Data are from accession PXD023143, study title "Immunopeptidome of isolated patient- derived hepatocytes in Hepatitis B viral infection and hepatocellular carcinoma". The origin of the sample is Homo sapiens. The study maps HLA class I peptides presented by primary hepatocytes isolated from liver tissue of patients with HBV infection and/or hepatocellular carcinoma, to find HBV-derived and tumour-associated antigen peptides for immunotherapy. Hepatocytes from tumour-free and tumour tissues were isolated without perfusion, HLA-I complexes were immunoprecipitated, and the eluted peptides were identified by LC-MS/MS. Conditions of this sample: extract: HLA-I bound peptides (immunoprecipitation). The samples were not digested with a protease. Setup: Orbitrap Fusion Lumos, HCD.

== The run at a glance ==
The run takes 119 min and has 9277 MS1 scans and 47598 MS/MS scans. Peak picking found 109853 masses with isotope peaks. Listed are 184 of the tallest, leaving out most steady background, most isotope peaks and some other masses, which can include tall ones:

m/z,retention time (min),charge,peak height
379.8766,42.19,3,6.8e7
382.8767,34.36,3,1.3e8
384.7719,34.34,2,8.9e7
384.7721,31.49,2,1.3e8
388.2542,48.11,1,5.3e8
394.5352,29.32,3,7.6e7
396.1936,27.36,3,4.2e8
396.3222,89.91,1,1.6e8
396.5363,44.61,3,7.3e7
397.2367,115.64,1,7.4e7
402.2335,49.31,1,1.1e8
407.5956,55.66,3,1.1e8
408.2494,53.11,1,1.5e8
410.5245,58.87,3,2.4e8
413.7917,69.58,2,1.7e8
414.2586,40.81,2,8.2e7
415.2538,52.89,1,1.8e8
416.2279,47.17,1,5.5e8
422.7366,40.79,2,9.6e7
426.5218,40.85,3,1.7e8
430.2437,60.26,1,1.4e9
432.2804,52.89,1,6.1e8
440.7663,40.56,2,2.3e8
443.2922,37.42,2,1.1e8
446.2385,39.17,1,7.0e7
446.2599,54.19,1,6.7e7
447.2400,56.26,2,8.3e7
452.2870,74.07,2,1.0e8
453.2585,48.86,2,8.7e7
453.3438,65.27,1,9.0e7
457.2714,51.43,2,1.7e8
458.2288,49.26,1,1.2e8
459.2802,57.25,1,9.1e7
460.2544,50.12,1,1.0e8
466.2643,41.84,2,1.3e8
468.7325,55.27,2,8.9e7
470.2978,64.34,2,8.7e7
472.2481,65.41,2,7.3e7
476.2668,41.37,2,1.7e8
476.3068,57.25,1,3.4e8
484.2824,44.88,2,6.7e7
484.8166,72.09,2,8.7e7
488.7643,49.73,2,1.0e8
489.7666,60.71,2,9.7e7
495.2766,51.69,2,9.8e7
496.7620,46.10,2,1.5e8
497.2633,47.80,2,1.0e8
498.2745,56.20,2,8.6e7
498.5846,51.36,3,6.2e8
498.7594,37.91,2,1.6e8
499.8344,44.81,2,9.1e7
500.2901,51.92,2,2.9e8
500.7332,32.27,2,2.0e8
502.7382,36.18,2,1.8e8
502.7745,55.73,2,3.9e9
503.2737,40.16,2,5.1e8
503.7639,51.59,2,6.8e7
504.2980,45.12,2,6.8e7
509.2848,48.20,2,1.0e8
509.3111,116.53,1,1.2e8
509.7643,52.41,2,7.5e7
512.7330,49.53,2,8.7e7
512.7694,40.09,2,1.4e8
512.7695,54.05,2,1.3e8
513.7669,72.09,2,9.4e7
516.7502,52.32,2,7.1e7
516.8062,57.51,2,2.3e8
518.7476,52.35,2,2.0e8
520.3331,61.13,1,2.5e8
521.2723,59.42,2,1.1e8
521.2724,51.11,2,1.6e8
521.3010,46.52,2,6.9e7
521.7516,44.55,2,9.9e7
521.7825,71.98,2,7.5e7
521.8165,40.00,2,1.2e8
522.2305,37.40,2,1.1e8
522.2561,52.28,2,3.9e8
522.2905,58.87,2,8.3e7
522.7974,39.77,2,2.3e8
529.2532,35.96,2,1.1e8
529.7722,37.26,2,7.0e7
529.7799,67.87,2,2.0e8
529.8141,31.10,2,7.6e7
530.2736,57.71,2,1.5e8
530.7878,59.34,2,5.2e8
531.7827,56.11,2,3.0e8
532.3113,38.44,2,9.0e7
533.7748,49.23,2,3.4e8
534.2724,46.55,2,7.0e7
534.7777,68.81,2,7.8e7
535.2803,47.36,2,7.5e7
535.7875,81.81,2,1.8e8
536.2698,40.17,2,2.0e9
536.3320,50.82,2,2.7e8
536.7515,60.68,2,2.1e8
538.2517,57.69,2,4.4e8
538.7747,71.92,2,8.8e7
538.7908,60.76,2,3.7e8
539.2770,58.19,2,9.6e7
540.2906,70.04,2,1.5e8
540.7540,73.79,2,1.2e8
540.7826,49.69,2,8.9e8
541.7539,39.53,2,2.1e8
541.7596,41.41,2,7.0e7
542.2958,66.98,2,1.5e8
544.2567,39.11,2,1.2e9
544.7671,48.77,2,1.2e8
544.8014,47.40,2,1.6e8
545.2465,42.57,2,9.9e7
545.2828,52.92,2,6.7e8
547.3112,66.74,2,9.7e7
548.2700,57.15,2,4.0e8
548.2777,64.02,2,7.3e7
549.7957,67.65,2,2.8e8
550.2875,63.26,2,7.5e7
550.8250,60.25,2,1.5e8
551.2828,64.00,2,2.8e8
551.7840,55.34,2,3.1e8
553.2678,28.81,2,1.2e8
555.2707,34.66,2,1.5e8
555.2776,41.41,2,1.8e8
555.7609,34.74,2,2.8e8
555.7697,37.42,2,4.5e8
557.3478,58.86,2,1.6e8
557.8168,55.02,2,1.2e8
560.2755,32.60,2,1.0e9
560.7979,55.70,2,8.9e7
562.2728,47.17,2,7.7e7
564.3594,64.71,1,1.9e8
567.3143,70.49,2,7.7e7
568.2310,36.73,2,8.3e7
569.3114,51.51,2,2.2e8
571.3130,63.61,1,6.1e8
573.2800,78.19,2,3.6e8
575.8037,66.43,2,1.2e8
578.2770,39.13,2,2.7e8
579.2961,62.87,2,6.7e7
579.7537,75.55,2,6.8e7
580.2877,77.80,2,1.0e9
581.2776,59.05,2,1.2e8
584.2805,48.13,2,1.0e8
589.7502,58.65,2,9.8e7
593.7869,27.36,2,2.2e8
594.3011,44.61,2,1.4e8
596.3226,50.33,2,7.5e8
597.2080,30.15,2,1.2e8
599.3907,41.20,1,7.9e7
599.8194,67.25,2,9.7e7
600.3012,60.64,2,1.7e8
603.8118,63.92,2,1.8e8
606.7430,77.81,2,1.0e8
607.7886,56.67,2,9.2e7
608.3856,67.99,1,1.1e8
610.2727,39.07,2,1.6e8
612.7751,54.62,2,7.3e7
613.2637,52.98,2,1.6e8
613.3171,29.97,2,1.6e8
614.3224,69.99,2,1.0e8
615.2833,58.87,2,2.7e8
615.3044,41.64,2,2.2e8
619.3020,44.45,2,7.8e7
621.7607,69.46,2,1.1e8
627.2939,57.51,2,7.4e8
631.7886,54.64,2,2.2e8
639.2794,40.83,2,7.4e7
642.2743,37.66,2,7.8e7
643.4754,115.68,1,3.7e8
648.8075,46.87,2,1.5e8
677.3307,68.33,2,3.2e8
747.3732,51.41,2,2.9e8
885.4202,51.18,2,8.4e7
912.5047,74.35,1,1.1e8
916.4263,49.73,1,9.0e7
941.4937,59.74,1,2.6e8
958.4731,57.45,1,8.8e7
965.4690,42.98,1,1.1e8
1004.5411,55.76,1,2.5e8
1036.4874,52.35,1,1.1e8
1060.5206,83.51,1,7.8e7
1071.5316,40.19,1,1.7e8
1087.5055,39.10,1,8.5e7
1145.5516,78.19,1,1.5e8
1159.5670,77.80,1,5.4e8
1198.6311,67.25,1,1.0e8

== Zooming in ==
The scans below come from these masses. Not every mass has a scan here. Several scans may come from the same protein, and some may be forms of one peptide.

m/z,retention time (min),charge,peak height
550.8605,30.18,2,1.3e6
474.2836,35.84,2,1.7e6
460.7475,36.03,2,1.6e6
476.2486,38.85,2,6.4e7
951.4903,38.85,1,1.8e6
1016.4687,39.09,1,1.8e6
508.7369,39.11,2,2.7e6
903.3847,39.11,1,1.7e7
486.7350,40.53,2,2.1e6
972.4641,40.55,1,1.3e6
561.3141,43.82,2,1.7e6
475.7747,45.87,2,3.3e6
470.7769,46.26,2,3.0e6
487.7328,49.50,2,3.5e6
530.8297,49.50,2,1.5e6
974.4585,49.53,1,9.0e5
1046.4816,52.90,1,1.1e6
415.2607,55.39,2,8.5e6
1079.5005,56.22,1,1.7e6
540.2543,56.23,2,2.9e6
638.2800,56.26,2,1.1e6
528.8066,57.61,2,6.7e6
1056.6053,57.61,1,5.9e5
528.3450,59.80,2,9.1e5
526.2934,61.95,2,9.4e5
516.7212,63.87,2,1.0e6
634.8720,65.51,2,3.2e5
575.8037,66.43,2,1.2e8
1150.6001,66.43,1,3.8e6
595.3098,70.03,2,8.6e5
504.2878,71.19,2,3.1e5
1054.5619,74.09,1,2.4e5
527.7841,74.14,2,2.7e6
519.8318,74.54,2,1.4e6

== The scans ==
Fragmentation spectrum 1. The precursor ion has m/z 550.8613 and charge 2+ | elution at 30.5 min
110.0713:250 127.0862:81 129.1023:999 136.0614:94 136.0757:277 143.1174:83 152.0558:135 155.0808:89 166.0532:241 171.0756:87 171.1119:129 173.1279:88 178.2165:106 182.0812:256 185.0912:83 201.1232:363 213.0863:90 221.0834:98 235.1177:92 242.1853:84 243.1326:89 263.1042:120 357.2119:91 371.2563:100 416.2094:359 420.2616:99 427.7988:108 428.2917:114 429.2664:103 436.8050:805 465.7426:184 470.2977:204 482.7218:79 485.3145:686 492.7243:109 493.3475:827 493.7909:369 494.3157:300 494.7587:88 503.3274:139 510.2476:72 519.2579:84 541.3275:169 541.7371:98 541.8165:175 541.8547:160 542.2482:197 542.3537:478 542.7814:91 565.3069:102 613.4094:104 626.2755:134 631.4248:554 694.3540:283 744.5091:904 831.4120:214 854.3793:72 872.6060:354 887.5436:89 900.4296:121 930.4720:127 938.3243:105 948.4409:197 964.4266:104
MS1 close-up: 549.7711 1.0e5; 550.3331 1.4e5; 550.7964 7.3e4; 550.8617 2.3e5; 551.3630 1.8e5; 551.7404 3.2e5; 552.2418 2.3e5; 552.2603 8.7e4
Match: DLKIKRSKL (prob. 0.99)
From: Activating signal cointegrator 1 complex subunit 3 (ASCC3, Q8N3C0)
Assigned peaks: 503.3274 = y4; 631.4248 = y5 +K; 744.5091 = y6 +I; 872.6060 = y7 +K; 436.8050 = y7++; 493.3475 = y8++ +L; 357.2119 = b3 +DLK; 470.2977 = b4 +I; 485.3145 = b8++; 242.1853 = y2-H2O; 613.4094 = y5-H2O; 427.7988 = y7-H2O++; 428.2917 = y7-NH3++; 201.1232 = a2; 541.8547 = parent-H2O++

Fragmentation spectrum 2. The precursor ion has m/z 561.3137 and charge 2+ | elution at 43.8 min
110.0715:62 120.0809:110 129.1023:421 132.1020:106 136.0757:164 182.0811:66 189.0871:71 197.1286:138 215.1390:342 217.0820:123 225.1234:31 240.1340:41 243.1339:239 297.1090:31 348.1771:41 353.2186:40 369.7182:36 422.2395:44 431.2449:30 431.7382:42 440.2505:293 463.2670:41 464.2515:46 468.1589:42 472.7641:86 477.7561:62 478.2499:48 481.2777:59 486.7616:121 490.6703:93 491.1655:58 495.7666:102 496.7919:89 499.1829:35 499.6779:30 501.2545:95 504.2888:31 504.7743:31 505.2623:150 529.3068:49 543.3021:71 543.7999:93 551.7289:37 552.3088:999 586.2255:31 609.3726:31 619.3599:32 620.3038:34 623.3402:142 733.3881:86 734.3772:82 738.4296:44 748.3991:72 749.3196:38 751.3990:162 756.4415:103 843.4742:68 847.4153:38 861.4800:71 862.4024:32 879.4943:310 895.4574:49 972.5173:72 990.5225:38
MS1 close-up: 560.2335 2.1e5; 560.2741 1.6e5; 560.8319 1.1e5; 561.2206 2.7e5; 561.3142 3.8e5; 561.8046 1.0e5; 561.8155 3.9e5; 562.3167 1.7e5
Match: EIKQKFSEL (prob. 0.99)
From: Retroelement silencing factor 1 (RESF1, Q9HCM1)
Assigned peaks: 132.1020 = y1 +L; 348.1771 = y3 +SE; 623.3402 = y5 +KF; 751.3990 = y6 +Q; 879.4943 = y7 +K; 440.2505 = y7++; 496.7919 = y8++ +I; 243.1339 = b2 +EI; 861.4800 = b7; 431.2449 = b7++; 990.5225 = b8 +E; 495.7666 = b8++; 733.3881 = y6-H2O; 734.3772 = y6-NH3; 431.7382 = y7-NH3++; 225.1234 = b2-H2O; 353.2186 = b3-H2O; 481.2777 = b4-H2O; 609.3726 = b5-H2O; 756.4415 = b6-H2O; 843.4742 = b7-H2O; 422.2395 = b7-H2O++; 972.5173 = b8-H2O; 486.7616 = b8-H2O++; 215.1390 = a2; 552.3088 = parent-H2O++; 189.0871 = SE-CO internal; 217.0820 = SE internal; 120.0809 = F immonium

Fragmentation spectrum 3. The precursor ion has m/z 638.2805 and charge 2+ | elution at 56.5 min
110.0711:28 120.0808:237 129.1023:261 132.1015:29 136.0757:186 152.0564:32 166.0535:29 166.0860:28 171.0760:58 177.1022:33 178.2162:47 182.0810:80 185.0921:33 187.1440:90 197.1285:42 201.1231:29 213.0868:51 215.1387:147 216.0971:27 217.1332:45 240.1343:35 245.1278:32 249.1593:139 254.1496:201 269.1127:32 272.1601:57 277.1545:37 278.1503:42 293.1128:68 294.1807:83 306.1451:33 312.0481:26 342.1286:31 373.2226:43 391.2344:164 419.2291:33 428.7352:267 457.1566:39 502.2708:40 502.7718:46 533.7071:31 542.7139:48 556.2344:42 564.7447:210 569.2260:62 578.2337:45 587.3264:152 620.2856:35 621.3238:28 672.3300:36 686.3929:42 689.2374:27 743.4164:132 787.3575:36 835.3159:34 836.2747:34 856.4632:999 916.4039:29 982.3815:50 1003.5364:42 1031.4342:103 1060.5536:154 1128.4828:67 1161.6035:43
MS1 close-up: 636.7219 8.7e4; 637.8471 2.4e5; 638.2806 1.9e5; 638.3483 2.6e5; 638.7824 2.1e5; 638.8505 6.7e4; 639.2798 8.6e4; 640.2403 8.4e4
Match: FPDEDSYQKF (prob. 0.99)
From: Phosphofurin acidic cluster sorting protein 1 (PACS1, Q6VY07)
Assigned peaks: 166.0860 = y1 +F; 294.1807 = y2 +K; 672.3300 = y5 +SYQ; 787.3575 = y6 +D; 916.4039 = y7 +E; 1031.4342 = y8 +D; 1128.4828 = y9 +P; 564.7447 = y9++; 245.1278 = b2 +FP; 982.3815 = b8; 277.1545 = y2-NH3; 556.2344 = y9-NH3++; 217.1332 = a2; 342.1286 = PDE internal; 457.1566 = PDED internal; 120.0808 = F immonium; 136.0757 = Y immonium

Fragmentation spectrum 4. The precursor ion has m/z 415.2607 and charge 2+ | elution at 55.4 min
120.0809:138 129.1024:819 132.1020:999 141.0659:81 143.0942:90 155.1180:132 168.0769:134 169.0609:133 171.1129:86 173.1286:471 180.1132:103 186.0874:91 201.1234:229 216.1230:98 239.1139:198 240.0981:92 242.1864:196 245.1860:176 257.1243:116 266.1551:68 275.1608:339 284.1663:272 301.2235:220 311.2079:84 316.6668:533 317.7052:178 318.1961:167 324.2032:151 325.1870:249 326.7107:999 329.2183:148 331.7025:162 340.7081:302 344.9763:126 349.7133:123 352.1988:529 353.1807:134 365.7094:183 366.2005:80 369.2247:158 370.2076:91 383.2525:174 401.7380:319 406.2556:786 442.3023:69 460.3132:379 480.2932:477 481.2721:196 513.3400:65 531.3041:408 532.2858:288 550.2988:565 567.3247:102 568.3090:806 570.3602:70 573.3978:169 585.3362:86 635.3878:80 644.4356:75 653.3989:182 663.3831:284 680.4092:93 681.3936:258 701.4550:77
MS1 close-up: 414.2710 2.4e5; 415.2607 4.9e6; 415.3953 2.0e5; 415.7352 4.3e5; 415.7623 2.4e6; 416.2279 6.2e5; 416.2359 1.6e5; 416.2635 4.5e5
Match: QGALKSIL (prob. 0.99)
From: Tyrosine aminotransferase (TAT, P17735)
Assigned peaks: 132.1020 = y1 +L; 245.1860 = y2 +I; 460.3132 = y4 +KS; 573.3978 = y5 +L; 644.4356 = y6 +A; 701.4550 = y7 +G; 186.0874 = b2 +QG; 257.1243 = b3 +A; 370.2076 = b4 +L; 585.3362 = b6 +KS; 349.7133 = b7++ +I; 442.3023 = y4-H2O; 168.0769 = b2-H2O; 169.0609 = b2-NH3; 239.1139 = b3-H2O; 240.0981 = b3-NH3; 352.1988 = b4-H2O; 353.1807 = b4-NH3; 480.2932 = b5-H2O; 481.2721 = b5-NH3; 567.3247 = b6-H2O; 568.3090 = b6-NH3; 284.1663 = b6-H2O++; 680.4092 = b7-H2O; 681.3936 = b7-NH3; 340.7081 = b7-H2O++; 406.2556 = parent-H2O++; 173.1286 = SI-CO internal; 201.1234 = SI internal; 242.1864 = LK internal; 311.2079 = LKS-H2O internal; 329.2183 = LKS internal

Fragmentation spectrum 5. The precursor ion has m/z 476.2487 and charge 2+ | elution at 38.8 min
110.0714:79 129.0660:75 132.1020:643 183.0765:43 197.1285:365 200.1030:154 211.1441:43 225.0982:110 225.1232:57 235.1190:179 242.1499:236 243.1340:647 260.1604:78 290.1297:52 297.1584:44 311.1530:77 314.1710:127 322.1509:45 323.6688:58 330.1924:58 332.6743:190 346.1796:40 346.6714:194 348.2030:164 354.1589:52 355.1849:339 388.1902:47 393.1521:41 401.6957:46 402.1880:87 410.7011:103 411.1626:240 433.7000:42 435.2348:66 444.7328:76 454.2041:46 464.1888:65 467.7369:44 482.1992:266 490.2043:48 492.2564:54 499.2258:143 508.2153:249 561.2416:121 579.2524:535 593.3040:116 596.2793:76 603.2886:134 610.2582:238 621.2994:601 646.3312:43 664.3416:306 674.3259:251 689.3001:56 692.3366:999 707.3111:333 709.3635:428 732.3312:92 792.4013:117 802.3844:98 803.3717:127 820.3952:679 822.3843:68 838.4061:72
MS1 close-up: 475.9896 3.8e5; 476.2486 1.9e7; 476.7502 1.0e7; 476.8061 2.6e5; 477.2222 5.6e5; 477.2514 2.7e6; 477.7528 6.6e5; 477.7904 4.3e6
Match: LPHSGEAQL (prob. 0.99)
From: Phosphofurin acidic cluster sorting protein 1 (PACS1, Q6VY07)
Assigned peaks: 132.1020 = y1 +L; 260.1604 = y2 +Q; 838.4061 = y8; 211.1441 = b2 +LP; 348.2030 = b3 +H; 435.2348 = b4 +S; 492.2564 = b5 +G; 621.2994 = b6 +E; 311.1530 = b6++; 692.3366 = b7 +A; 346.6714 = b7++; 820.3952 = b8 +Q; 410.7011 = b8++; 242.1499 = y2-H2O; 243.1340 = y2-NH3; 314.1710 = y3-NH3; 330.1924 = b3-H2O; 603.2886 = b6-H2O; 674.3259 = b7-H2O; 802.3844 = b8-H2O; 803.3717 = b8-NH3; 401.6957 = b8-H2O++; 402.1880 = b8-NH3++; 593.3040 = a6; 664.3416 = a7; 792.4013 = a8; 467.7369 = parent-NH3++; 200.1030 = AQ internal; 225.0982 = HS internal; 235.1190 = PH internal; 322.1509 = PHS internal; 411.1626 = HSGE internal; 508.2153 = PHSGE internal; 579.2524 = PHSGEA internal; 110.0714 = H immonium

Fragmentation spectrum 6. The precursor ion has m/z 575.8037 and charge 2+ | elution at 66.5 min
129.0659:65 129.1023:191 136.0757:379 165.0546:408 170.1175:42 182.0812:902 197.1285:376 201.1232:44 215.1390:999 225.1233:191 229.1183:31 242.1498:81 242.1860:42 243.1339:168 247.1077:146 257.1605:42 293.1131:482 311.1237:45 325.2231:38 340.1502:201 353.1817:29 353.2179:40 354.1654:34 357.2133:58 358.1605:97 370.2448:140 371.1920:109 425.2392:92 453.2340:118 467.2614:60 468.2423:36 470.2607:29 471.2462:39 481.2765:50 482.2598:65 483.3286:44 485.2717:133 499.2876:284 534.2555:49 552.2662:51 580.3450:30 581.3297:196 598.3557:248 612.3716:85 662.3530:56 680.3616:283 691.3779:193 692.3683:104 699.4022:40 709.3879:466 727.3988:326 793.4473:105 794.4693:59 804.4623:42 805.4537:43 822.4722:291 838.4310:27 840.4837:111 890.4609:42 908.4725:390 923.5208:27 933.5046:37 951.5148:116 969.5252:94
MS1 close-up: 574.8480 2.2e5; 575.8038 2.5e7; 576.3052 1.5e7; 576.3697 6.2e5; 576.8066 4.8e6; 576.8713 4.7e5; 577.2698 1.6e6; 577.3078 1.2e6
Match: EIDLKQLEY (prob. 0.99)
From: Tyrosine aminotransferase (TAT, P17735)
Assigned peaks: 182.0812 = y1 +Y; 311.1237 = y2 +E; 552.2662 = y4 +QL; 680.3616 = y5 +K; 793.4473 = y6 +L; 908.4725 = y7 +D; 243.1339 = b2 +EI; 358.1605 = b3 +D; 471.2462 = b4 +L; 727.3988 = b6 +KQ; 840.4837 = b7 +L; 969.5252 = b8 +E; 293.1131 = y2-H2O; 534.2555 = y4-H2O; 662.3530 = y5-H2O; 890.4609 = y7-H2O; 225.1233 = b2-H2O; 340.1502 = b3-H2O; 453.2340 = b4-H2O; 581.3297 = b5-H2O; 709.3879 = b6-H2O; 822.4722 = b7-H2O; 951.5148 = b8-H2O; 215.1390 = a2; 699.4022 = a6; 201.1232 = ID-CO internal; 229.1183 = ID internal; 242.1498 = QL internal; 242.1860 = LK internal; 257.1605 = KQ internal; 353.1817 = QLE-H2O internal; 357.2133 = DLK internal; 370.2448 = LKQ internal; 371.1920 = QLE internal; 483.3286 = LKQL internal; 485.2717 = DLKQ internal; 499.2876 = KQLE internal; 136.0757 = Y immonium

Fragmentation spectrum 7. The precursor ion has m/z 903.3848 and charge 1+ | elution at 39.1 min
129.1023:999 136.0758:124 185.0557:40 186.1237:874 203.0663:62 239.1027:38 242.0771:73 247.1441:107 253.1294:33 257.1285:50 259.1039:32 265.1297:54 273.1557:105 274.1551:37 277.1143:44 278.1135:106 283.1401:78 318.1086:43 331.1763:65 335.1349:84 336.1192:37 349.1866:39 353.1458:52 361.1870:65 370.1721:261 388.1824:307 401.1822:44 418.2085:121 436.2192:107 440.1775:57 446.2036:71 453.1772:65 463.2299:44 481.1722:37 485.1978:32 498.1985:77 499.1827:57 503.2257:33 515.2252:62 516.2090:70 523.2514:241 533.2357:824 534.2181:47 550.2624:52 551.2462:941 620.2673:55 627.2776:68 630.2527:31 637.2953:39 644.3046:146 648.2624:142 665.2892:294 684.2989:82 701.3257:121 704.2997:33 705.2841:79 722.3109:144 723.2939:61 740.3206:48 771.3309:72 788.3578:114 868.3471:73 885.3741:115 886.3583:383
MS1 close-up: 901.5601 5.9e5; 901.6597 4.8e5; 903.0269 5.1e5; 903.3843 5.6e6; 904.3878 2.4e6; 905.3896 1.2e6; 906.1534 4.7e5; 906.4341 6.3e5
Match: DSGKYNGY (prob. 0.99)
From: Tyrosine aminotransferase (TAT, P17735)
Assigned peaks: 239.1027 = y2 +GY; 353.1458 = y3 +N; 516.2090 = y4 +Y; 644.3046 = y5 +K; 701.3257 = y6 +G; 788.3578 = y7 +S; 203.0663 = b2 +DS; 388.1824 = b4 +GK; 551.2462 = b5 +Y; 665.2892 = b6 +N; 722.3109 = b7 +G; 335.1349 = y3-H2O; 498.1985 = y4-H2O; 499.1827 = y4-NH3; 627.2776 = y5-NH3; 684.2989 = y6-NH3; 771.3309 = y7-NH3; 370.1721 = b4-H2O; 533.2357 = b5-H2O; 534.2181 = b5-NH3; 648.2624 = b6-NH3; 704.2997 = b7-H2O; 705.2841 = b7-NH3; 523.2514 = a5; 637.2953 = a6; 885.3741 = parent-H2O; 886.3583 = parent-NH3; 186.1237 = GK internal; 273.1557 = SGK internal; 278.1135 = YN internal; 349.1866 = GKY internal; 436.2192 = SGKY internal; 463.2299 = GKYN internal; 136.0758 = Y immonium

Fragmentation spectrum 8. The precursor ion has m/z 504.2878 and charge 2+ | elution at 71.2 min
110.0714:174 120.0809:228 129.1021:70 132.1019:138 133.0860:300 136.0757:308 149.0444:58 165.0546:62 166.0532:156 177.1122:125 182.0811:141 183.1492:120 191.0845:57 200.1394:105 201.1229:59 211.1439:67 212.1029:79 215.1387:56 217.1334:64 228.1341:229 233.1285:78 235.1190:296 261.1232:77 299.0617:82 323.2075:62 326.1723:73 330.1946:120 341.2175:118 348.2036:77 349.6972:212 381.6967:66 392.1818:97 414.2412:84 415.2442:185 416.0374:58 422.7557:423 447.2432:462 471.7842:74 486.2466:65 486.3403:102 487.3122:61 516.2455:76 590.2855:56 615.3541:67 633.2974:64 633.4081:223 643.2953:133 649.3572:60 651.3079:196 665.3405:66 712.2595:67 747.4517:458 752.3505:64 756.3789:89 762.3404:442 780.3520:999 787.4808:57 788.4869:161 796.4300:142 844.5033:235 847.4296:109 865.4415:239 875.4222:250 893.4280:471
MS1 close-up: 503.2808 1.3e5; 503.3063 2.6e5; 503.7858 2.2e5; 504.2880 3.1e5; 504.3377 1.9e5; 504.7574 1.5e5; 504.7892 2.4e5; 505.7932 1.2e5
Match: YPNFIRVV (prob. 0.99)
From: Tyrosine aminotransferase (TAT, P17735)
Assigned peaks: 486.3403 = y4; 633.4081 = y5 +F; 747.4517 = y6 +N; 844.5033 = y7 +P; 422.7557 = y7++; 261.1232 = b2 +YP; 414.2412 = y7-NH3++; 233.1285 = a2; 120.0809 = F immonium; 136.0757 = Y immonium

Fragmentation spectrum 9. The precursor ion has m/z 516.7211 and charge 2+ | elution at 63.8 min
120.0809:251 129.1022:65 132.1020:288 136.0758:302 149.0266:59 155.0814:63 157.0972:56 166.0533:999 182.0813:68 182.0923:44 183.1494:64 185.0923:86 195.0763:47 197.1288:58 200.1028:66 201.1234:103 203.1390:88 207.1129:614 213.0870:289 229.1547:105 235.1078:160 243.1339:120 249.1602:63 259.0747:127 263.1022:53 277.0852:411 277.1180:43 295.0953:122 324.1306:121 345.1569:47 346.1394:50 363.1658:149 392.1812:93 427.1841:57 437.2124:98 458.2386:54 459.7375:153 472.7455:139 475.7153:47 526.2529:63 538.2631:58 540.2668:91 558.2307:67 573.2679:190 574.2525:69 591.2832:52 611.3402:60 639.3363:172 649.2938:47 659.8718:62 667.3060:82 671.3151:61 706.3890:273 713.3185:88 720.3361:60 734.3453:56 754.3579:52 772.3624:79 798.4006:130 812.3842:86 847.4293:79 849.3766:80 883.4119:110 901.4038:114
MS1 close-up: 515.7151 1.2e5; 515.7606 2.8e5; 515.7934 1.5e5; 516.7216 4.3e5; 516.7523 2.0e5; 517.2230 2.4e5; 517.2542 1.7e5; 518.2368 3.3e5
Match: QAYIDFEM(ox) (prob. 0.99)
From: Spliceosome associated factor 3, U4/U6 recycling protein (SART3, Q15020)
Assigned peaks: 166.0533 = y1 +M(ox); 295.0953 = y2 +E; 200.1028 = b2 +QA; 363.1658 = b3 +Y; 277.0852 = y2-H2O; 182.0923 = b2-H2O; 345.1569 = b3-H2O; 346.1394 = b3-NH3; 458.2386 = b4-H2O; 573.2679 = b5-H2O; 574.2525 = b5-NH3; 720.3361 = b6-H2O; 849.3766 = b7-H2O; 392.1812 = YID internal; 120.0809 = F immonium; 136.0758 = Y immonium

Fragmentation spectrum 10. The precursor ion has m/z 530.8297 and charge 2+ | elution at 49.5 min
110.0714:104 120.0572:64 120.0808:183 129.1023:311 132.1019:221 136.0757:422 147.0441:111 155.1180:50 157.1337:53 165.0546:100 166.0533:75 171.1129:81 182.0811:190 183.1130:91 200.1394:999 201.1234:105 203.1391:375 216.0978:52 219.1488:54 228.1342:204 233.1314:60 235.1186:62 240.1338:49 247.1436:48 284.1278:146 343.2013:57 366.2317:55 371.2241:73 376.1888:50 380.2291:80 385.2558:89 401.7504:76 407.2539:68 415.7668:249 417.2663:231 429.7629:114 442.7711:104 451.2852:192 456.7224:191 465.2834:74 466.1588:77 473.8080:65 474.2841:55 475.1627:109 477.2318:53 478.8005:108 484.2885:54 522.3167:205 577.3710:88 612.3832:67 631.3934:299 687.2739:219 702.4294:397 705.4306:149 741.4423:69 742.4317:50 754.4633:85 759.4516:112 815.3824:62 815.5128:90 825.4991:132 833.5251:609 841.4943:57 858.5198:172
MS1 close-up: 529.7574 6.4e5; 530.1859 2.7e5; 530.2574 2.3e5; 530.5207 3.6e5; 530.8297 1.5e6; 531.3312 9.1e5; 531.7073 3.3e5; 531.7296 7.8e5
Match: NIKQKFVAL (prob. 0.99)
From: Phosphofurin acidic cluster sorting protein 1 (PACS1, Q6VY07)
Assigned peaks: 132.1019 = y1 +L; 203.1391 = y2 +A; 577.3710 = y5 +KFV; 705.4306 = y6 +Q; 833.5251 = y7 +K; 417.2663 = y7++; 473.8080 = y8++ +I; 228.1342 = b2 +NI; 484.2885 = b4 +KQ; 612.3832 = b5 +K; 759.4516 = b6 +F; 380.2291 = b6++; 858.5198 = b7 +V; 429.7629 = b7++; 465.2834 = b8++ +A; 741.4423 = b6-H2O; 742.4317 = b6-NH3; 371.2241 = b6-H2O++; 841.4943 = b7-NH3; 200.1394 = a2; 522.3167 = parent-NH3++; 171.1129 = VA internal; 219.1488 = FV-CO internal; 247.1436 = FV internal; 385.2558 = KQK internal; 120.0808 = F immonium

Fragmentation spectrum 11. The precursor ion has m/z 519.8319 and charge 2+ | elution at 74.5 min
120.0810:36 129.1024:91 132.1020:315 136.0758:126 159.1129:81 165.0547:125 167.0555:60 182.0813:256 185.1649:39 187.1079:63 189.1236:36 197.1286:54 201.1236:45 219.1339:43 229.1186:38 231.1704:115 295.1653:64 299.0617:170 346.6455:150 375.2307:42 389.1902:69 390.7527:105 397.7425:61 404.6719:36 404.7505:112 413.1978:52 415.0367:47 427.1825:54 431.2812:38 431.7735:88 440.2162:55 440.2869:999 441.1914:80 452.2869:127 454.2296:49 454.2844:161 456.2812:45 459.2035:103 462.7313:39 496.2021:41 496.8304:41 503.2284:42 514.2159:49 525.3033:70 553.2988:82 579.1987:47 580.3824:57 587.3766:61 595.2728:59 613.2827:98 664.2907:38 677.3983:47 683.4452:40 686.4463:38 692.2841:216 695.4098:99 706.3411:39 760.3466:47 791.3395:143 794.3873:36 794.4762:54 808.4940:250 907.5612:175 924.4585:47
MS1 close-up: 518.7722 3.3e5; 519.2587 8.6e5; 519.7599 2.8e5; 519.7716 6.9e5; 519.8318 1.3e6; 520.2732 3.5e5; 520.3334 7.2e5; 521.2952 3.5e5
Match: (pyro)-QLKVKDLVL (prob. 0.99)
From: Spliceosome associated factor 3, U4/U6 recycling protein (SART3, Q15020)
Assigned peaks: 132.1020 = y1 +L; 231.1704 = y2 +V; 587.3766 = y5 +KDL; 686.4463 = y6 +V; 452.2869 = b4; 580.3824 = b5 +K; 695.4098 = b6 +D; 808.4940 = b7 +L; 404.7505 = b7++; 907.5612 = b8 +V; 454.2844 = b8++; 677.3983 = b6-H2O; 197.1286 = a2; 456.2812 = VKDL internal

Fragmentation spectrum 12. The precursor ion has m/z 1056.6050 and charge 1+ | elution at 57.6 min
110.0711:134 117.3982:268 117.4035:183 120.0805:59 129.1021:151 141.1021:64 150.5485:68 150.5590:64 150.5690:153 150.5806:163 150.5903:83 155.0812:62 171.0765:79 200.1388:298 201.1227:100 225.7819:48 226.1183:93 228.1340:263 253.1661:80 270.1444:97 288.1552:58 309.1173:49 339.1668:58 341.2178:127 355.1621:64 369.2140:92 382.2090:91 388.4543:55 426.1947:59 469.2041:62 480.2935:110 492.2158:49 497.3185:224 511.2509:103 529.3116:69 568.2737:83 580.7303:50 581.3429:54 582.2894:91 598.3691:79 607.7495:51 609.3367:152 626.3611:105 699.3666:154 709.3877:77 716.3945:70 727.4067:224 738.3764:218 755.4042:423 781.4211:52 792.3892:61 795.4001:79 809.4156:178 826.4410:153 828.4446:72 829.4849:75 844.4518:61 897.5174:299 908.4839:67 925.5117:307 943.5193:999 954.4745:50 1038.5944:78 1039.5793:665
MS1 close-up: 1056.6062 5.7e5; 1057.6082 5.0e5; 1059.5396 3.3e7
Match: NIIREEAVL (prob. 0.99)
From: Tight junction protein 1 (TJP1, Q07157)
Assigned peaks: 716.3945 = y6; 829.4849 = y7 +I; 228.1340 = b2 +NI; 341.2178 = b3 +I; 497.3185 = b4 +R; 626.3611 = b5 +E; 755.4042 = b6 +E; 826.4410 = b7 +A; 925.5117 = b8 +V; 699.3666 = y6-NH3; 480.2935 = b4-NH3; 609.3367 = b5-NH3; 738.3764 = b6-NH3; 809.4156 = b7-NH3; 908.4839 = b8-NH3; 200.1388 = a2; 598.3691 = a5; 727.4067 = a6; 897.5174 = a8; 1038.5944 = parent-H2O; 1039.5793 = parent-NH3

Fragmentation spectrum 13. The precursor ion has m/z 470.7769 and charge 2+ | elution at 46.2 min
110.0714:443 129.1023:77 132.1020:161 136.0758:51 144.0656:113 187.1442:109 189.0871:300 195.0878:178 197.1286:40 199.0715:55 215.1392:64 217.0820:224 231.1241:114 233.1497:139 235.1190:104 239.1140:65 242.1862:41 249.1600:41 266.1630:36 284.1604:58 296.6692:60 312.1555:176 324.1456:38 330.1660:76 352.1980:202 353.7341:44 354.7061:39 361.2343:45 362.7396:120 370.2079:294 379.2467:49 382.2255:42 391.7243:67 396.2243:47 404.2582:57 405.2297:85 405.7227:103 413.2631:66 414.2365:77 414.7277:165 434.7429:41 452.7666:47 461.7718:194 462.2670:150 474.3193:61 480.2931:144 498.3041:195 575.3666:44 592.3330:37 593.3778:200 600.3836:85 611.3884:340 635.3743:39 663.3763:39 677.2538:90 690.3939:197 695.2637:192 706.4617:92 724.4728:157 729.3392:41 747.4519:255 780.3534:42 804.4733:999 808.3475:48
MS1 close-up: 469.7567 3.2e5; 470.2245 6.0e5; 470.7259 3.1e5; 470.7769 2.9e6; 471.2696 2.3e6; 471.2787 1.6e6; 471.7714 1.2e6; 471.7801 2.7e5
Match: DTILKHTL (prob. 0.99)
From: Zinc finger protein 41 (ZNF41, P51814)
Assigned peaks: 132.1020 = y1 +L; 233.1497 = y2 +T; 370.2079 = y3 +H; 498.3041 = y4 +K; 611.3884 = y5 +L; 724.4728 = y6 +I; 362.7396 = y6++; 413.2631 = y7++ +T; 217.0820 = b2 +DT; 330.1660 = b3 +I; 354.7061 = b6++ +LKH; 405.2297 = b7++ +T; 215.1392 = y2-H2O; 352.1980 = y3-H2O; 480.2931 = y4-H2O; 593.3778 = y5-H2O; 706.4617 = y6-H2O; 353.7341 = y6-H2O++; 404.2582 = y7-H2O++; 199.0715 = b2-H2O; 312.1555 = b3-H2O; 690.3939 = b6-H2O; 396.2243 = b7-H2O++; 189.0871 = a2; 461.7718 = parent-H2O++; 462.2670 = parent-NH3++; 239.1140 = HT internal; 242.1862 = LK internal; 266.1630 = KH internal; 379.2467 = LKH internal; 110.0714 = H immonium

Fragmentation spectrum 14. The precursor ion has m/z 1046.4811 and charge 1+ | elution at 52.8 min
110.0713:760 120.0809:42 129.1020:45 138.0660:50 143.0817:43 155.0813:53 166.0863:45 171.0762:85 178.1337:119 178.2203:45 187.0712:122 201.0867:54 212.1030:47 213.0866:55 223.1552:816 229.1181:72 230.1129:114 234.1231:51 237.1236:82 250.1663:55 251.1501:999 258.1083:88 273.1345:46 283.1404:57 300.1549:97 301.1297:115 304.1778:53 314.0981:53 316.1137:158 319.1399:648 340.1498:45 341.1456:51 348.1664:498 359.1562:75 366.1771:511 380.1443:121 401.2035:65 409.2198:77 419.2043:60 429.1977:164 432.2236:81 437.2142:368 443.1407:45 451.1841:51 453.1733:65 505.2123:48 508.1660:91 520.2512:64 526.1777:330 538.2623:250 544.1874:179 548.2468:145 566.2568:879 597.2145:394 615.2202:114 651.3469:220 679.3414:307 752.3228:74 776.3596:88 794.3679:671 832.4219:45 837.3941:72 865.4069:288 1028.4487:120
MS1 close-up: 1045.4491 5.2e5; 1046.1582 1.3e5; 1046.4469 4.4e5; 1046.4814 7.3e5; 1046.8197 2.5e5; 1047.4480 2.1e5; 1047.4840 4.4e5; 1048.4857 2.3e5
Match: HLDAELDAY (prob. 0.99)
From: Chromatin target of PRMT1 protein (CHTOP, Q9Y3Y2)
Assigned peaks: 251.1501 = b2 +HL; 366.1771 = b3 +D; 437.2142 = b4 +A; 566.2568 = b5 +E; 679.3414 = b6 +L; 794.3679 = b7 +D; 865.4069 = b8 +A; 419.2043 = b4-H2O; 548.2468 = b5-H2O; 776.3596 = b7-H2O; 223.1552 = a2; 409.2198 = a4; 538.2623 = a5; 651.3469 = a6; 187.0712 = DA internal; 201.0867 = AE internal; 229.1181 = LD internal; 300.1549 = LDA internal; 316.1137 = DAE internal; 429.1977 = LDAE internal; 110.0713 = H immonium

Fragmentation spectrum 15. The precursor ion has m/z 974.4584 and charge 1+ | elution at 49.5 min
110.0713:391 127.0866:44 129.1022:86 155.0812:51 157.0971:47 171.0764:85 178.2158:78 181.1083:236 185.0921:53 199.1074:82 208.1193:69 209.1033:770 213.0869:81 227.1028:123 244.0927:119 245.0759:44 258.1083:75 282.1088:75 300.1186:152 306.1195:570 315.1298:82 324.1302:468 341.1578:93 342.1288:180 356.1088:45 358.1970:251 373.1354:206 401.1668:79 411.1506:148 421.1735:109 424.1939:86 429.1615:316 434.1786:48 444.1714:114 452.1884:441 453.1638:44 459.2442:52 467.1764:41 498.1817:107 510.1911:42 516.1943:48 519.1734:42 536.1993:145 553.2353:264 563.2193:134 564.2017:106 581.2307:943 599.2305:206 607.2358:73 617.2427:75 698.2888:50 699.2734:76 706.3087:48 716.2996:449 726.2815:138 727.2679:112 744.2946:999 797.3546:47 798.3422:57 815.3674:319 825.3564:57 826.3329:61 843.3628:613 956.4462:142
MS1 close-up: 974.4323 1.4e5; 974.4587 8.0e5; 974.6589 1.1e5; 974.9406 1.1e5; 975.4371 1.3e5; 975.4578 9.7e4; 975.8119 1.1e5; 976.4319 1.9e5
Match: HADQEYVL (prob. 0.99)
From: Activating signal cointegrator 1 complex subunit 3 (ASCC3, Q8N3C0)
Assigned peaks: 209.1033 = b2 +HA; 324.1302 = b3 +D; 452.1884 = b4 +Q; 581.2307 = b5 +E; 744.2946 = b6 +Y; 843.3628 = b7 +V; 434.1786 = b4-H2O; 563.2193 = b5-H2O; 564.2017 = b5-NH3; 726.2815 = b6-H2O; 727.2679 = b6-NH3; 825.3564 = b7-H2O; 826.3329 = b7-NH3; 181.1083 = a2; 424.1939 = a4; 553.2353 = a5; 716.2996 = a6; 815.3674 = a7; 956.4462 = parent-H2O; 244.0927 = DQ internal; 258.1083 = QE internal; 315.1298 = ADQ internal; 373.1354 = DQE internal; 421.1735 = QEY internal; 444.1714 = ADQE internal; 536.1993 = DQEY internal; 110.0713 = H immonium
Apparently also in the isolation window: SPDESTPEL (1+, m/z 974.43): 185.0921 = b2; 300.1186 = b3; 358.1970 = y3; 429.1615 = b4; 459.2442 = y4; 516.1943 = b5; 617.2427 = b6

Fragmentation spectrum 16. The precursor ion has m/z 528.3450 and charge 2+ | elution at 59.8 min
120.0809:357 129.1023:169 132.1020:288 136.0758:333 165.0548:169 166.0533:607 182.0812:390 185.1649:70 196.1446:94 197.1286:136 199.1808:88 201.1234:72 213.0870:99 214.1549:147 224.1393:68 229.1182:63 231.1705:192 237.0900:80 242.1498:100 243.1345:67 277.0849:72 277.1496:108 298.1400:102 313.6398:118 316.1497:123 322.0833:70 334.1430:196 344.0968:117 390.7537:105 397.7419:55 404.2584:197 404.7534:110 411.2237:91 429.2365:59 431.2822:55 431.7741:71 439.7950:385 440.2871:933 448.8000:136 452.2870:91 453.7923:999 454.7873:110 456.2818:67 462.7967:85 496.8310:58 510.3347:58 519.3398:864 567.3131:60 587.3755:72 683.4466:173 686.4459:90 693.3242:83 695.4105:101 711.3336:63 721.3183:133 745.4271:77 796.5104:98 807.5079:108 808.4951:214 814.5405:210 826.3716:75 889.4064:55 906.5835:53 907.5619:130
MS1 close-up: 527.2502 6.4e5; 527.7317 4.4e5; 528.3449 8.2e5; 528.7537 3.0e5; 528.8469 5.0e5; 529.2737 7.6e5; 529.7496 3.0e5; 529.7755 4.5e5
Against scan 11, the neutral mass is about 17.03 Da heavier. The peaks in common include that scan's y1, y2, y5 and y6. Shifted by that mass, divided by the ion's charge: that scan's b8++ to 462.7967.
Match: QLKVKDLVL (prob. 0.99)
From: Spliceosome associated factor 3, U4/U6 recycling protein (SART3, Q15020)
Assigned peaks: 132.1020 = y1 +L; 231.1705 = y2 +V; 587.3755 = y5 +KDL; 686.4459 = y6 +V; 814.5405 = y7 +K; 242.1498 = b2 +QL; 462.7967 = b8++; 224.1393 = b2-H2O; 452.2870 = b4-NH3; 695.4105 = b6-NH3; 807.5079 = b7-H2O; 808.4951 = b7-NH3; 404.2584 = b7-H2O++; 404.7534 = b7-NH3++; 906.5835 = b8-H2O; 907.5619 = b8-NH3; 453.7923 = b8-H2O++; 214.1549 = a2; 519.3398 = parent-H2O++; 456.2818 = VKDL internal

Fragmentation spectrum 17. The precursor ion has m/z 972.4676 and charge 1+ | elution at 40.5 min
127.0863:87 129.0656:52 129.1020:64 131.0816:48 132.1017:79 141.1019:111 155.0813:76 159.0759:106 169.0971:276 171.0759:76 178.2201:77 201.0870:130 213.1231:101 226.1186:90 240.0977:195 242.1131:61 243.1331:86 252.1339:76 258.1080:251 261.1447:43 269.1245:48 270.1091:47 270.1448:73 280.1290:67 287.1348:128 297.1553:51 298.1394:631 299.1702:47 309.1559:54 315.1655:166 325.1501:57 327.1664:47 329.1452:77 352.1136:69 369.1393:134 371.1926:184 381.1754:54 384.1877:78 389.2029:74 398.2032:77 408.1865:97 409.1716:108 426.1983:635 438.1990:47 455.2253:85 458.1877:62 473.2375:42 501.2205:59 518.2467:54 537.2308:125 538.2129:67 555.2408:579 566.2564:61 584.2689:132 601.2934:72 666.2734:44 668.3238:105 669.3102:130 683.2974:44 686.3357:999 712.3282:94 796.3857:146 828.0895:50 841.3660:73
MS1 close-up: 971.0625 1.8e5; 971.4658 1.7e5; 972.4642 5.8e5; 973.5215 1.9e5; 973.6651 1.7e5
Match: SAQPAEQEL (prob. 0.99)
From: Rab-interacting lysosomal protein (RILP, Q96NA2)
Assigned peaks: 132.1017 = y1 +L; 261.1447 = y2 +E; 389.2029 = y3 +Q; 518.2467 = y4 +E; 686.3357 = y6 +PA; 159.0759 = b2 +SA; 287.1348 = b3 +Q; 384.1877 = b4 +P; 455.2253 = b5 +A; 584.2689 = b6 +E; 712.3282 = b7 +Q; 841.3660 = b8 +E; 243.1331 = y2-H2O; 371.1926 = y3-H2O; 501.2205 = y4-NH3; 668.3238 = y6-H2O; 669.3102 = y6-NH3; 796.3857 = y7-H2O; 438.1990 = b5-NH3; 566.2564 = b6-H2O; 131.0816 = a2; 280.1290 = PAE-H2O internal; 297.1553 = AQP internal; 298.1394 = PAE internal; 329.1452 = AEQ internal; 426.1983 = QPAE internal; 458.1877 = AEQE internal; 555.2408 = PAEQE internal

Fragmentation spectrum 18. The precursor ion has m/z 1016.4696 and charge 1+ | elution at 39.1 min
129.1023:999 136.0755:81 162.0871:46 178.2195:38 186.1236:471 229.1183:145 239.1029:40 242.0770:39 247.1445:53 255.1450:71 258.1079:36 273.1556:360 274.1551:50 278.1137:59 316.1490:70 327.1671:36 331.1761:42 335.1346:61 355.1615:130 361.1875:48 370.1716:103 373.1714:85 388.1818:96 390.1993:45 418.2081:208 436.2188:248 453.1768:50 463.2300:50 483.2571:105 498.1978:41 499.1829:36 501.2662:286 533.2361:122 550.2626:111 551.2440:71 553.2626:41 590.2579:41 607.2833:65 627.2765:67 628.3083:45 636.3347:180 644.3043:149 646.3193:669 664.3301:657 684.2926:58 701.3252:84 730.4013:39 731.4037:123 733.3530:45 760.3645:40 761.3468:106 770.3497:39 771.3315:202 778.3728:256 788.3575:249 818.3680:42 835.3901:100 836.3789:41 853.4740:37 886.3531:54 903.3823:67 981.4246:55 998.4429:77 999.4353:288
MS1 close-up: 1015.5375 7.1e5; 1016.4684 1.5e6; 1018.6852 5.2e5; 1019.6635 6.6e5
Compared with scan 7, this peptide measures about 113.08 Da heavier. Recurring here: scan 7's y2, y5, y6 and y7. Moved by the same mass: scan 7's b2 to 316.1490 (b3 here), b4 to 501.2662 (b5 here), b5 to 664.3301 (b6 here), b6 to 778.3728 (b7 here), b7 to 835.3901 (b8 here).
Match: LDSGKYNGY (prob. 0.99)
From: Tyrosine aminotransferase (TAT, P17735)
Assigned peaks: 239.1029 = y2 +GY; 644.3043 = y5 +KYN; 701.3252 = y6 +G; 788.3575 = y7 +S; 903.3823 = y8 +D; 229.1183 = b2 +LD; 316.1490 = b3 +S; 373.1714 = b4 +G; 501.2662 = b5 +K; 664.3301 = b6 +Y; 778.3728 = b7 +N; 835.3901 = b8 +G; 335.1346 = y3-H2O; 498.1978 = y4-H2O; 499.1829 = y4-NH3; 627.2765 = y5-NH3; 684.2926 = y6-NH3; 770.3497 = y7-H2O; 771.3315 = y7-NH3; 886.3531 = y8-NH3; 355.1615 = b4-H2O; 483.2571 = b5-H2O; 646.3193 = b6-H2O; 760.3645 = b7-H2O; 761.3468 = b7-NH3; 818.3680 = b8-NH3; 636.3347 = a6; 999.4353 = parent-NH3; 186.1236 = GK internal; 255.1450 = SGK-H2O internal; 273.1556 = SGK internal; 278.1137 = YN internal; 388.1818 = DSGK internal; 436.2188 = SGKY internal; 463.2300 = GKYN internal; 136.0755 = Y immonium

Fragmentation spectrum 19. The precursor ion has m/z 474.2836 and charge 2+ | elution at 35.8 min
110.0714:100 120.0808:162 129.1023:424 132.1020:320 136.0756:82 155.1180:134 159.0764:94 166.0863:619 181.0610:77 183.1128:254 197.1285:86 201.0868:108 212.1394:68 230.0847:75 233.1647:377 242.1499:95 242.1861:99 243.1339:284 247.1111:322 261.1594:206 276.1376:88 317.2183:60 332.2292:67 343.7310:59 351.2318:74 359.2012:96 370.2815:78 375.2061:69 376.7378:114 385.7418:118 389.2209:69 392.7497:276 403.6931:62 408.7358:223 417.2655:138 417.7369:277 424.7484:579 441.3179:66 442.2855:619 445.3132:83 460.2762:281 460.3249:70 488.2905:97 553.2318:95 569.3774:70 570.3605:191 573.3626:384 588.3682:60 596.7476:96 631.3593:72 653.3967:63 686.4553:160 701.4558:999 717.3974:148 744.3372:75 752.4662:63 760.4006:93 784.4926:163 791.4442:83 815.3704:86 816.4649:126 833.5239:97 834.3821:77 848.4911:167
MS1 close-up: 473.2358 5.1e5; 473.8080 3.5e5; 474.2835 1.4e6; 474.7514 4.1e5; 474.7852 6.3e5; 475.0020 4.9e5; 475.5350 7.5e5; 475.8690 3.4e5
Match: VM(ox)KIKAEI (prob. 0.99)
From: Uncharacterized protein KIAA1143 (KIAA1143, Q96AT1)
Assigned peaks: 132.1020 = y1 +I; 460.2762 = y4 +KAE; 573.3626 = y5 +I; 701.4558 = y6 +K; 351.2318 = y6++; 848.4911 = y7 +M(ox); 424.7484 = y7++; 247.1111 = b2 +VM(ox); 375.2061 = b3 +K; 488.2905 = b4 +I; 816.4649 = b7 +KAE; 408.7358 = b7++; 243.1339 = y2-H2O; 784.4926 = y7-CH4SO; 392.7497 = y7-CH4SO++; 183.1128 = b2-CH4SO; 752.4662 = b7-CH4SO; 442.2855 = parent-CH4SO++; 370.2815 = KIK internal; 389.2209 = M(ox)KI internal; 441.3179 = KIKA internal

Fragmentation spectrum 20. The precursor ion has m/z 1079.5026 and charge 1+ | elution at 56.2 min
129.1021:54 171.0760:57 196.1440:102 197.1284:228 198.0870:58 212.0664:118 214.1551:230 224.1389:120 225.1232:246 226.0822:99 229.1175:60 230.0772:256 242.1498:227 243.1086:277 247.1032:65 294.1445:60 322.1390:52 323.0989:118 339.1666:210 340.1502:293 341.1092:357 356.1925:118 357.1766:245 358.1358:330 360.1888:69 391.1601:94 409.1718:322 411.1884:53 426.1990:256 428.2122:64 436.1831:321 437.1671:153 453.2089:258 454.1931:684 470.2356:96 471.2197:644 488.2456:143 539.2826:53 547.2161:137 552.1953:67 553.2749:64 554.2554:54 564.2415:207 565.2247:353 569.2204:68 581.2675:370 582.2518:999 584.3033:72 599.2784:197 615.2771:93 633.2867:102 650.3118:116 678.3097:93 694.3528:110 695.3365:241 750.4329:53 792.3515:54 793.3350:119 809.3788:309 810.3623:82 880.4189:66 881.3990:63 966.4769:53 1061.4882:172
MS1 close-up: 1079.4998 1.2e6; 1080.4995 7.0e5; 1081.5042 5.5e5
Match: QLDNQLDAY (prob. 0.99)
From: Chromatin target of PRMT1 protein (CHTOP, Q9Y3Y2)
Assigned peaks: 242.1498 = b2 +QL; 357.1766 = b3 +D; 471.2197 = b4 +N; 599.2784 = b5 +Q; 453.2089 = b4-H2O; 454.1931 = b4-NH3; 581.2675 = b5-H2O; 582.2518 = b5-NH3; 694.3528 = b6-H2O; 695.3365 = b6-NH3; 809.3788 = b7-H2O; 810.3623 = b7-NH3; 880.4189 = b8-H2O; 881.3990 = b8-NH3; 214.1551 = a2; 1061.4882 = parent-H2O; 229.1175 = LD internal; 230.0772 = DN internal; 243.1086 = NQ internal; 356.1925 = NQL internal; 358.1358 = DNQ internal; 428.2122 = QLDA internal

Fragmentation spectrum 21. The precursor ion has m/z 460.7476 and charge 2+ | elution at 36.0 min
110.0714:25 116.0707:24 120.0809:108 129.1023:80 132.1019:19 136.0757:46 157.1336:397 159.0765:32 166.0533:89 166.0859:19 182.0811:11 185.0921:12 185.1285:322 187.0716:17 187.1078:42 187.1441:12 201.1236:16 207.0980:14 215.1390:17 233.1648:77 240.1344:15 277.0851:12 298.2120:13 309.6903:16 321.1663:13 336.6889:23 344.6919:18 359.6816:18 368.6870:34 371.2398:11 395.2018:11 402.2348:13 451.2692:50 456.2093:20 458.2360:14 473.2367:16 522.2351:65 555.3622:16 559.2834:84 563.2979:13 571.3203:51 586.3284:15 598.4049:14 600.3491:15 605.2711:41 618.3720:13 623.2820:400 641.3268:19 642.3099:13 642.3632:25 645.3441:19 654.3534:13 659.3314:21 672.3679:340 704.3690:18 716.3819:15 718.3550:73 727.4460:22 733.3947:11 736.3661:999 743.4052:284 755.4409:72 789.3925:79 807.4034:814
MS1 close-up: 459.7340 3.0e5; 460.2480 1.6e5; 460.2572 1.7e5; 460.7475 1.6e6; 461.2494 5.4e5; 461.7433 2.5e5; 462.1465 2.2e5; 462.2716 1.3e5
Match: IALTRAEM(ox) (prob. 0.99)
From: Zinc finger protein Aiolos (IKZF3, Q9UKT9)
Assigned peaks: 166.0533 = y1 +M(ox); 522.2351 = y4 +RAE; 623.2820 = y5 +T; 736.3661 = y6 +L; 368.6870 = y6++; 807.4034 = y7 +A; 185.1285 = b2 +IA; 298.2120 = b3 +L; 555.3622 = b5 +TR; 755.4409 = b7 +AE; 277.0851 = y2-H2O; 458.2360 = y4-CH4SO; 559.2834 = y5-CH4SO; 605.2711 = y5-H2O; 672.3679 = y6-CH4SO; 718.3550 = y6-H2O; 336.6889 = y6-CH4SO++; 359.6816 = y6-H2O++; 743.4052 = y7-CH4SO; 789.3925 = y7-H2O; 395.2018 = y7-H2O++; 157.1336 = a2; 727.4460 = a7; 187.1441 = LT-CO internal; 215.1390 = LT internal; 371.2398 = LTR internal

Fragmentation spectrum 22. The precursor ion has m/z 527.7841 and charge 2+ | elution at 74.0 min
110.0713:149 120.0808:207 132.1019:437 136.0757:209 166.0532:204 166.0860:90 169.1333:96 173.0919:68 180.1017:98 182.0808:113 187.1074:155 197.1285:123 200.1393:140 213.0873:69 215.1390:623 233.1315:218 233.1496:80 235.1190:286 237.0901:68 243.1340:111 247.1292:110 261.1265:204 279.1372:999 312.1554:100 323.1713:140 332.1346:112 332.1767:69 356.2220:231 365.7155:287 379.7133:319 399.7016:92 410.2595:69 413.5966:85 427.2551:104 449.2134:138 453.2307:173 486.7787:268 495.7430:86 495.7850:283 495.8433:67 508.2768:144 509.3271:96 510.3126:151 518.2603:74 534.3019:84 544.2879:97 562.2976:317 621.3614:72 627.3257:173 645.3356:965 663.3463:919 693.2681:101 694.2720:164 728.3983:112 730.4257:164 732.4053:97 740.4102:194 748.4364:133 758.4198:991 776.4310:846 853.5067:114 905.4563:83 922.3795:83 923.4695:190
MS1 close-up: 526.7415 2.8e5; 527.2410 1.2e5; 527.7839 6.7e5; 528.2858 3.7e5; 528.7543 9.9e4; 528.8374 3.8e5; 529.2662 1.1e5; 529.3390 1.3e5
Match: HPDVLTIM(ox)L (prob. 0.99)
From: Mitochondrial disaggregase (CLPB, Q9H078)
Assigned peaks: 132.1019 = y1 +L; 279.1372 = y2 +M(ox); 235.1190 = b2 +HP; 449.2134 = b4 +DV; 562.2976 = b5 +L; 663.3463 = b6 +T; 332.1767 = b6++; 776.4310 = b7 +I; 923.4695 = b8 +M(ox); 215.1390 = y2-CH4SO; 261.1265 = y2-H2O; 853.5067 = y8-CH4SO; 332.1346 = b3-H2O; 544.2879 = b5-H2O; 645.3356 = b6-H2O; 323.1713 = b6-H2O++; 758.4198 = b7-H2O; 379.7133 = b7-H2O++; 905.4563 = b8-H2O; 453.2307 = b8-H2O++; 534.3019 = a5; 748.4364 = a7; 495.7850 = parent-CH4SO++; 213.0873 = PD internal; 312.1554 = PDV internal; 110.0713 = H immonium

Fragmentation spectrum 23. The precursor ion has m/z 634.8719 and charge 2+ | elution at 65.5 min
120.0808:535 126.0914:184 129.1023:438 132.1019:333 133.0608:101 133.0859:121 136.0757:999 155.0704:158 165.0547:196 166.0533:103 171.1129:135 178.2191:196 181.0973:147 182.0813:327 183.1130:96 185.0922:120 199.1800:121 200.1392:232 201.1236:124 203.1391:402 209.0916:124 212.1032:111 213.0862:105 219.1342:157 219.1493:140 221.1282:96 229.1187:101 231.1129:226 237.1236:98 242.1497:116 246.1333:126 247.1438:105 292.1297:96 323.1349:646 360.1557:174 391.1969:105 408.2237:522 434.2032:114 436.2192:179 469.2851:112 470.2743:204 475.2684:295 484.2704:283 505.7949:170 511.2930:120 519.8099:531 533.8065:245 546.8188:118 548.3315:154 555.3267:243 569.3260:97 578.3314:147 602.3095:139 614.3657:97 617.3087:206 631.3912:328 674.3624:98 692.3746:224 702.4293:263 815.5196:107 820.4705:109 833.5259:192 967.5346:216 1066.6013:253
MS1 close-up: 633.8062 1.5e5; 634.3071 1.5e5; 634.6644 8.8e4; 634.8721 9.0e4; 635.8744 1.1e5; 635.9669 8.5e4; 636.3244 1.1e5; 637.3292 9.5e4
Against scan 10, the neutral mass is about 208.08 Da heavier. The peaks in common include that scan's y1, y2 and y7. Shifted by that mass, divided by the ion's charge: scan 10's b2 to 436.2192 (b4 here), b4 to 692.3746 (b6 here), b5 to 820.4705 (b7 here), b6 to 967.5346 (b8 here), b6++ to 484.2704 (b8++ here).
Match: (pyro)-QPNIKQKFVAL (prob. 0.99)
From: Phosphofurin acidic cluster sorting protein 1 (PACS1, Q6VY07)
Assigned peaks: 132.1019 = y1 +L; 203.1391 = y2 +A; 833.5259 = y7; 209.0916 = b2 +(pyro)-QP; 323.1349 = b3 +N; 436.2192 = b4 +I; 692.3746 = b6 +KQ; 820.4705 = b7 +K; 967.5346 = b8 +F; 484.2704 = b8++; 1066.6013 = b9 +V; 533.8065 = b9++; 569.3260 = b10++ +A; 674.3624 = b6-H2O; 475.2684 = b8-H2O++; 181.0973 = a2; 408.2237 = a4; 120.0808 = F immonium

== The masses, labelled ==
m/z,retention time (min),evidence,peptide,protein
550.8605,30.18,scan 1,DLKIKRSKL,ASCC3
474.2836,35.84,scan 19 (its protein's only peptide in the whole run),VM(ox)KIKAEI,KIAA1143 (rests on one peptide)
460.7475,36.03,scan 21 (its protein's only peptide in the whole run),IALTRAEM(ox),IKZF3 (rests on one peptide)
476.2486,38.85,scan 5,LPHSGEAQL,PACS1
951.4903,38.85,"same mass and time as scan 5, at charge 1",LPHSGEAQL,PACS1
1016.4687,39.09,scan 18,LDSGKYNGY,TAT
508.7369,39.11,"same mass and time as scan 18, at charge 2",LDSGKYNGY,TAT
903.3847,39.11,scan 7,DSGKYNGY,TAT
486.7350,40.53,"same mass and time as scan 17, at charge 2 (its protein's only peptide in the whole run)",SAQPAEQEL,RILP (rests on one peptide)
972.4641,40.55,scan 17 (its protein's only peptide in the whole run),SAQPAEQEL,RILP (rests on one peptide)
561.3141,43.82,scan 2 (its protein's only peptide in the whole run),EIKQKFSEL,RESF1 (rests on one peptide)
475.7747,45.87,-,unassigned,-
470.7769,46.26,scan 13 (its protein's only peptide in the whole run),DTILKHTL,ZNF41 (rests on one peptide)
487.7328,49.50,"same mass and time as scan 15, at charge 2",HADQEYVL,ASCC3
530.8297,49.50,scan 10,NIKQKFVAL,PACS1
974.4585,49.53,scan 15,HADQEYVL,ASCC3
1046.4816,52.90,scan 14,HLDAELDAY,CHTOP
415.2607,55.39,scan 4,QGALKSIL,TAT
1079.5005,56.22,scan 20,QLDNQLDAY,CHTOP
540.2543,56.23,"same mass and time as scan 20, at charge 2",QLDNQLDAY,CHTOP
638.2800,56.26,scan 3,FPDEDSYQKF,PACS1
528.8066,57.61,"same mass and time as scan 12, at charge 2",NIIREEAVL,TJP1
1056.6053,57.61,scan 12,NIIREEAVL,TJP1
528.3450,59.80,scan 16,QLKVKDLVL,SART3
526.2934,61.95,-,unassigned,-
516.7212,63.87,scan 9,QAYIDFEM(ox),SART3
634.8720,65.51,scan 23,(pyro)-QPNIKQKFVAL,PACS1
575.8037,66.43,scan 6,EIDLKQLEY,TAT
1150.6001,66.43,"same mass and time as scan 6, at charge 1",EIDLKQLEY,TAT
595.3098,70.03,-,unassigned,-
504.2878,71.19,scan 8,YPNFIRVV,TAT
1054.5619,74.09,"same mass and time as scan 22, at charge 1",HPDVLTIM(ox)L,CLPB
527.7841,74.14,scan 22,HPDVLTIM(ox)L,CLPB
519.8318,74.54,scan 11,(pyro)-QLKVKDLVL,SART3

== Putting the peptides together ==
- Scans 1 and 15: 2 peptides of Activating signal cointegrator 1 complex subunit 3 (ASCC3, Q8N3C0). These scans cover residues 28-36 and 2075-2082 of its 2202 residues.
- Scans 3, 5, 10 and 23: 4 peptides of Phosphofurin acidic cluster sorting protein 1 (PACS1, Q6VY07). These scans cover residues 327-337, 736-745 and 861-869 of its 963 residues.
- Scans 4, 6, 7, 8 and 18: 5 peptides of Tyrosine aminotransferase (TAT, P17735). These scans cover residues 101-109, 195-203, 324-331 and 412-419 of its 454 residues.
- Scans 9, 11 and 16: 2 peptides of Spliceosome associated factor 3, U4/U6 recycling protein (SART3, Q15020). These scans cover residues 314-321 and 357-365 of its 963 residues.
- Scans 14 and 20: 2 peptides of Chromatin target of PRMT1 protein (CHTOP, Q9Y3Y2). These scans cover residues 215-223 and 230-238 of its 248 residues.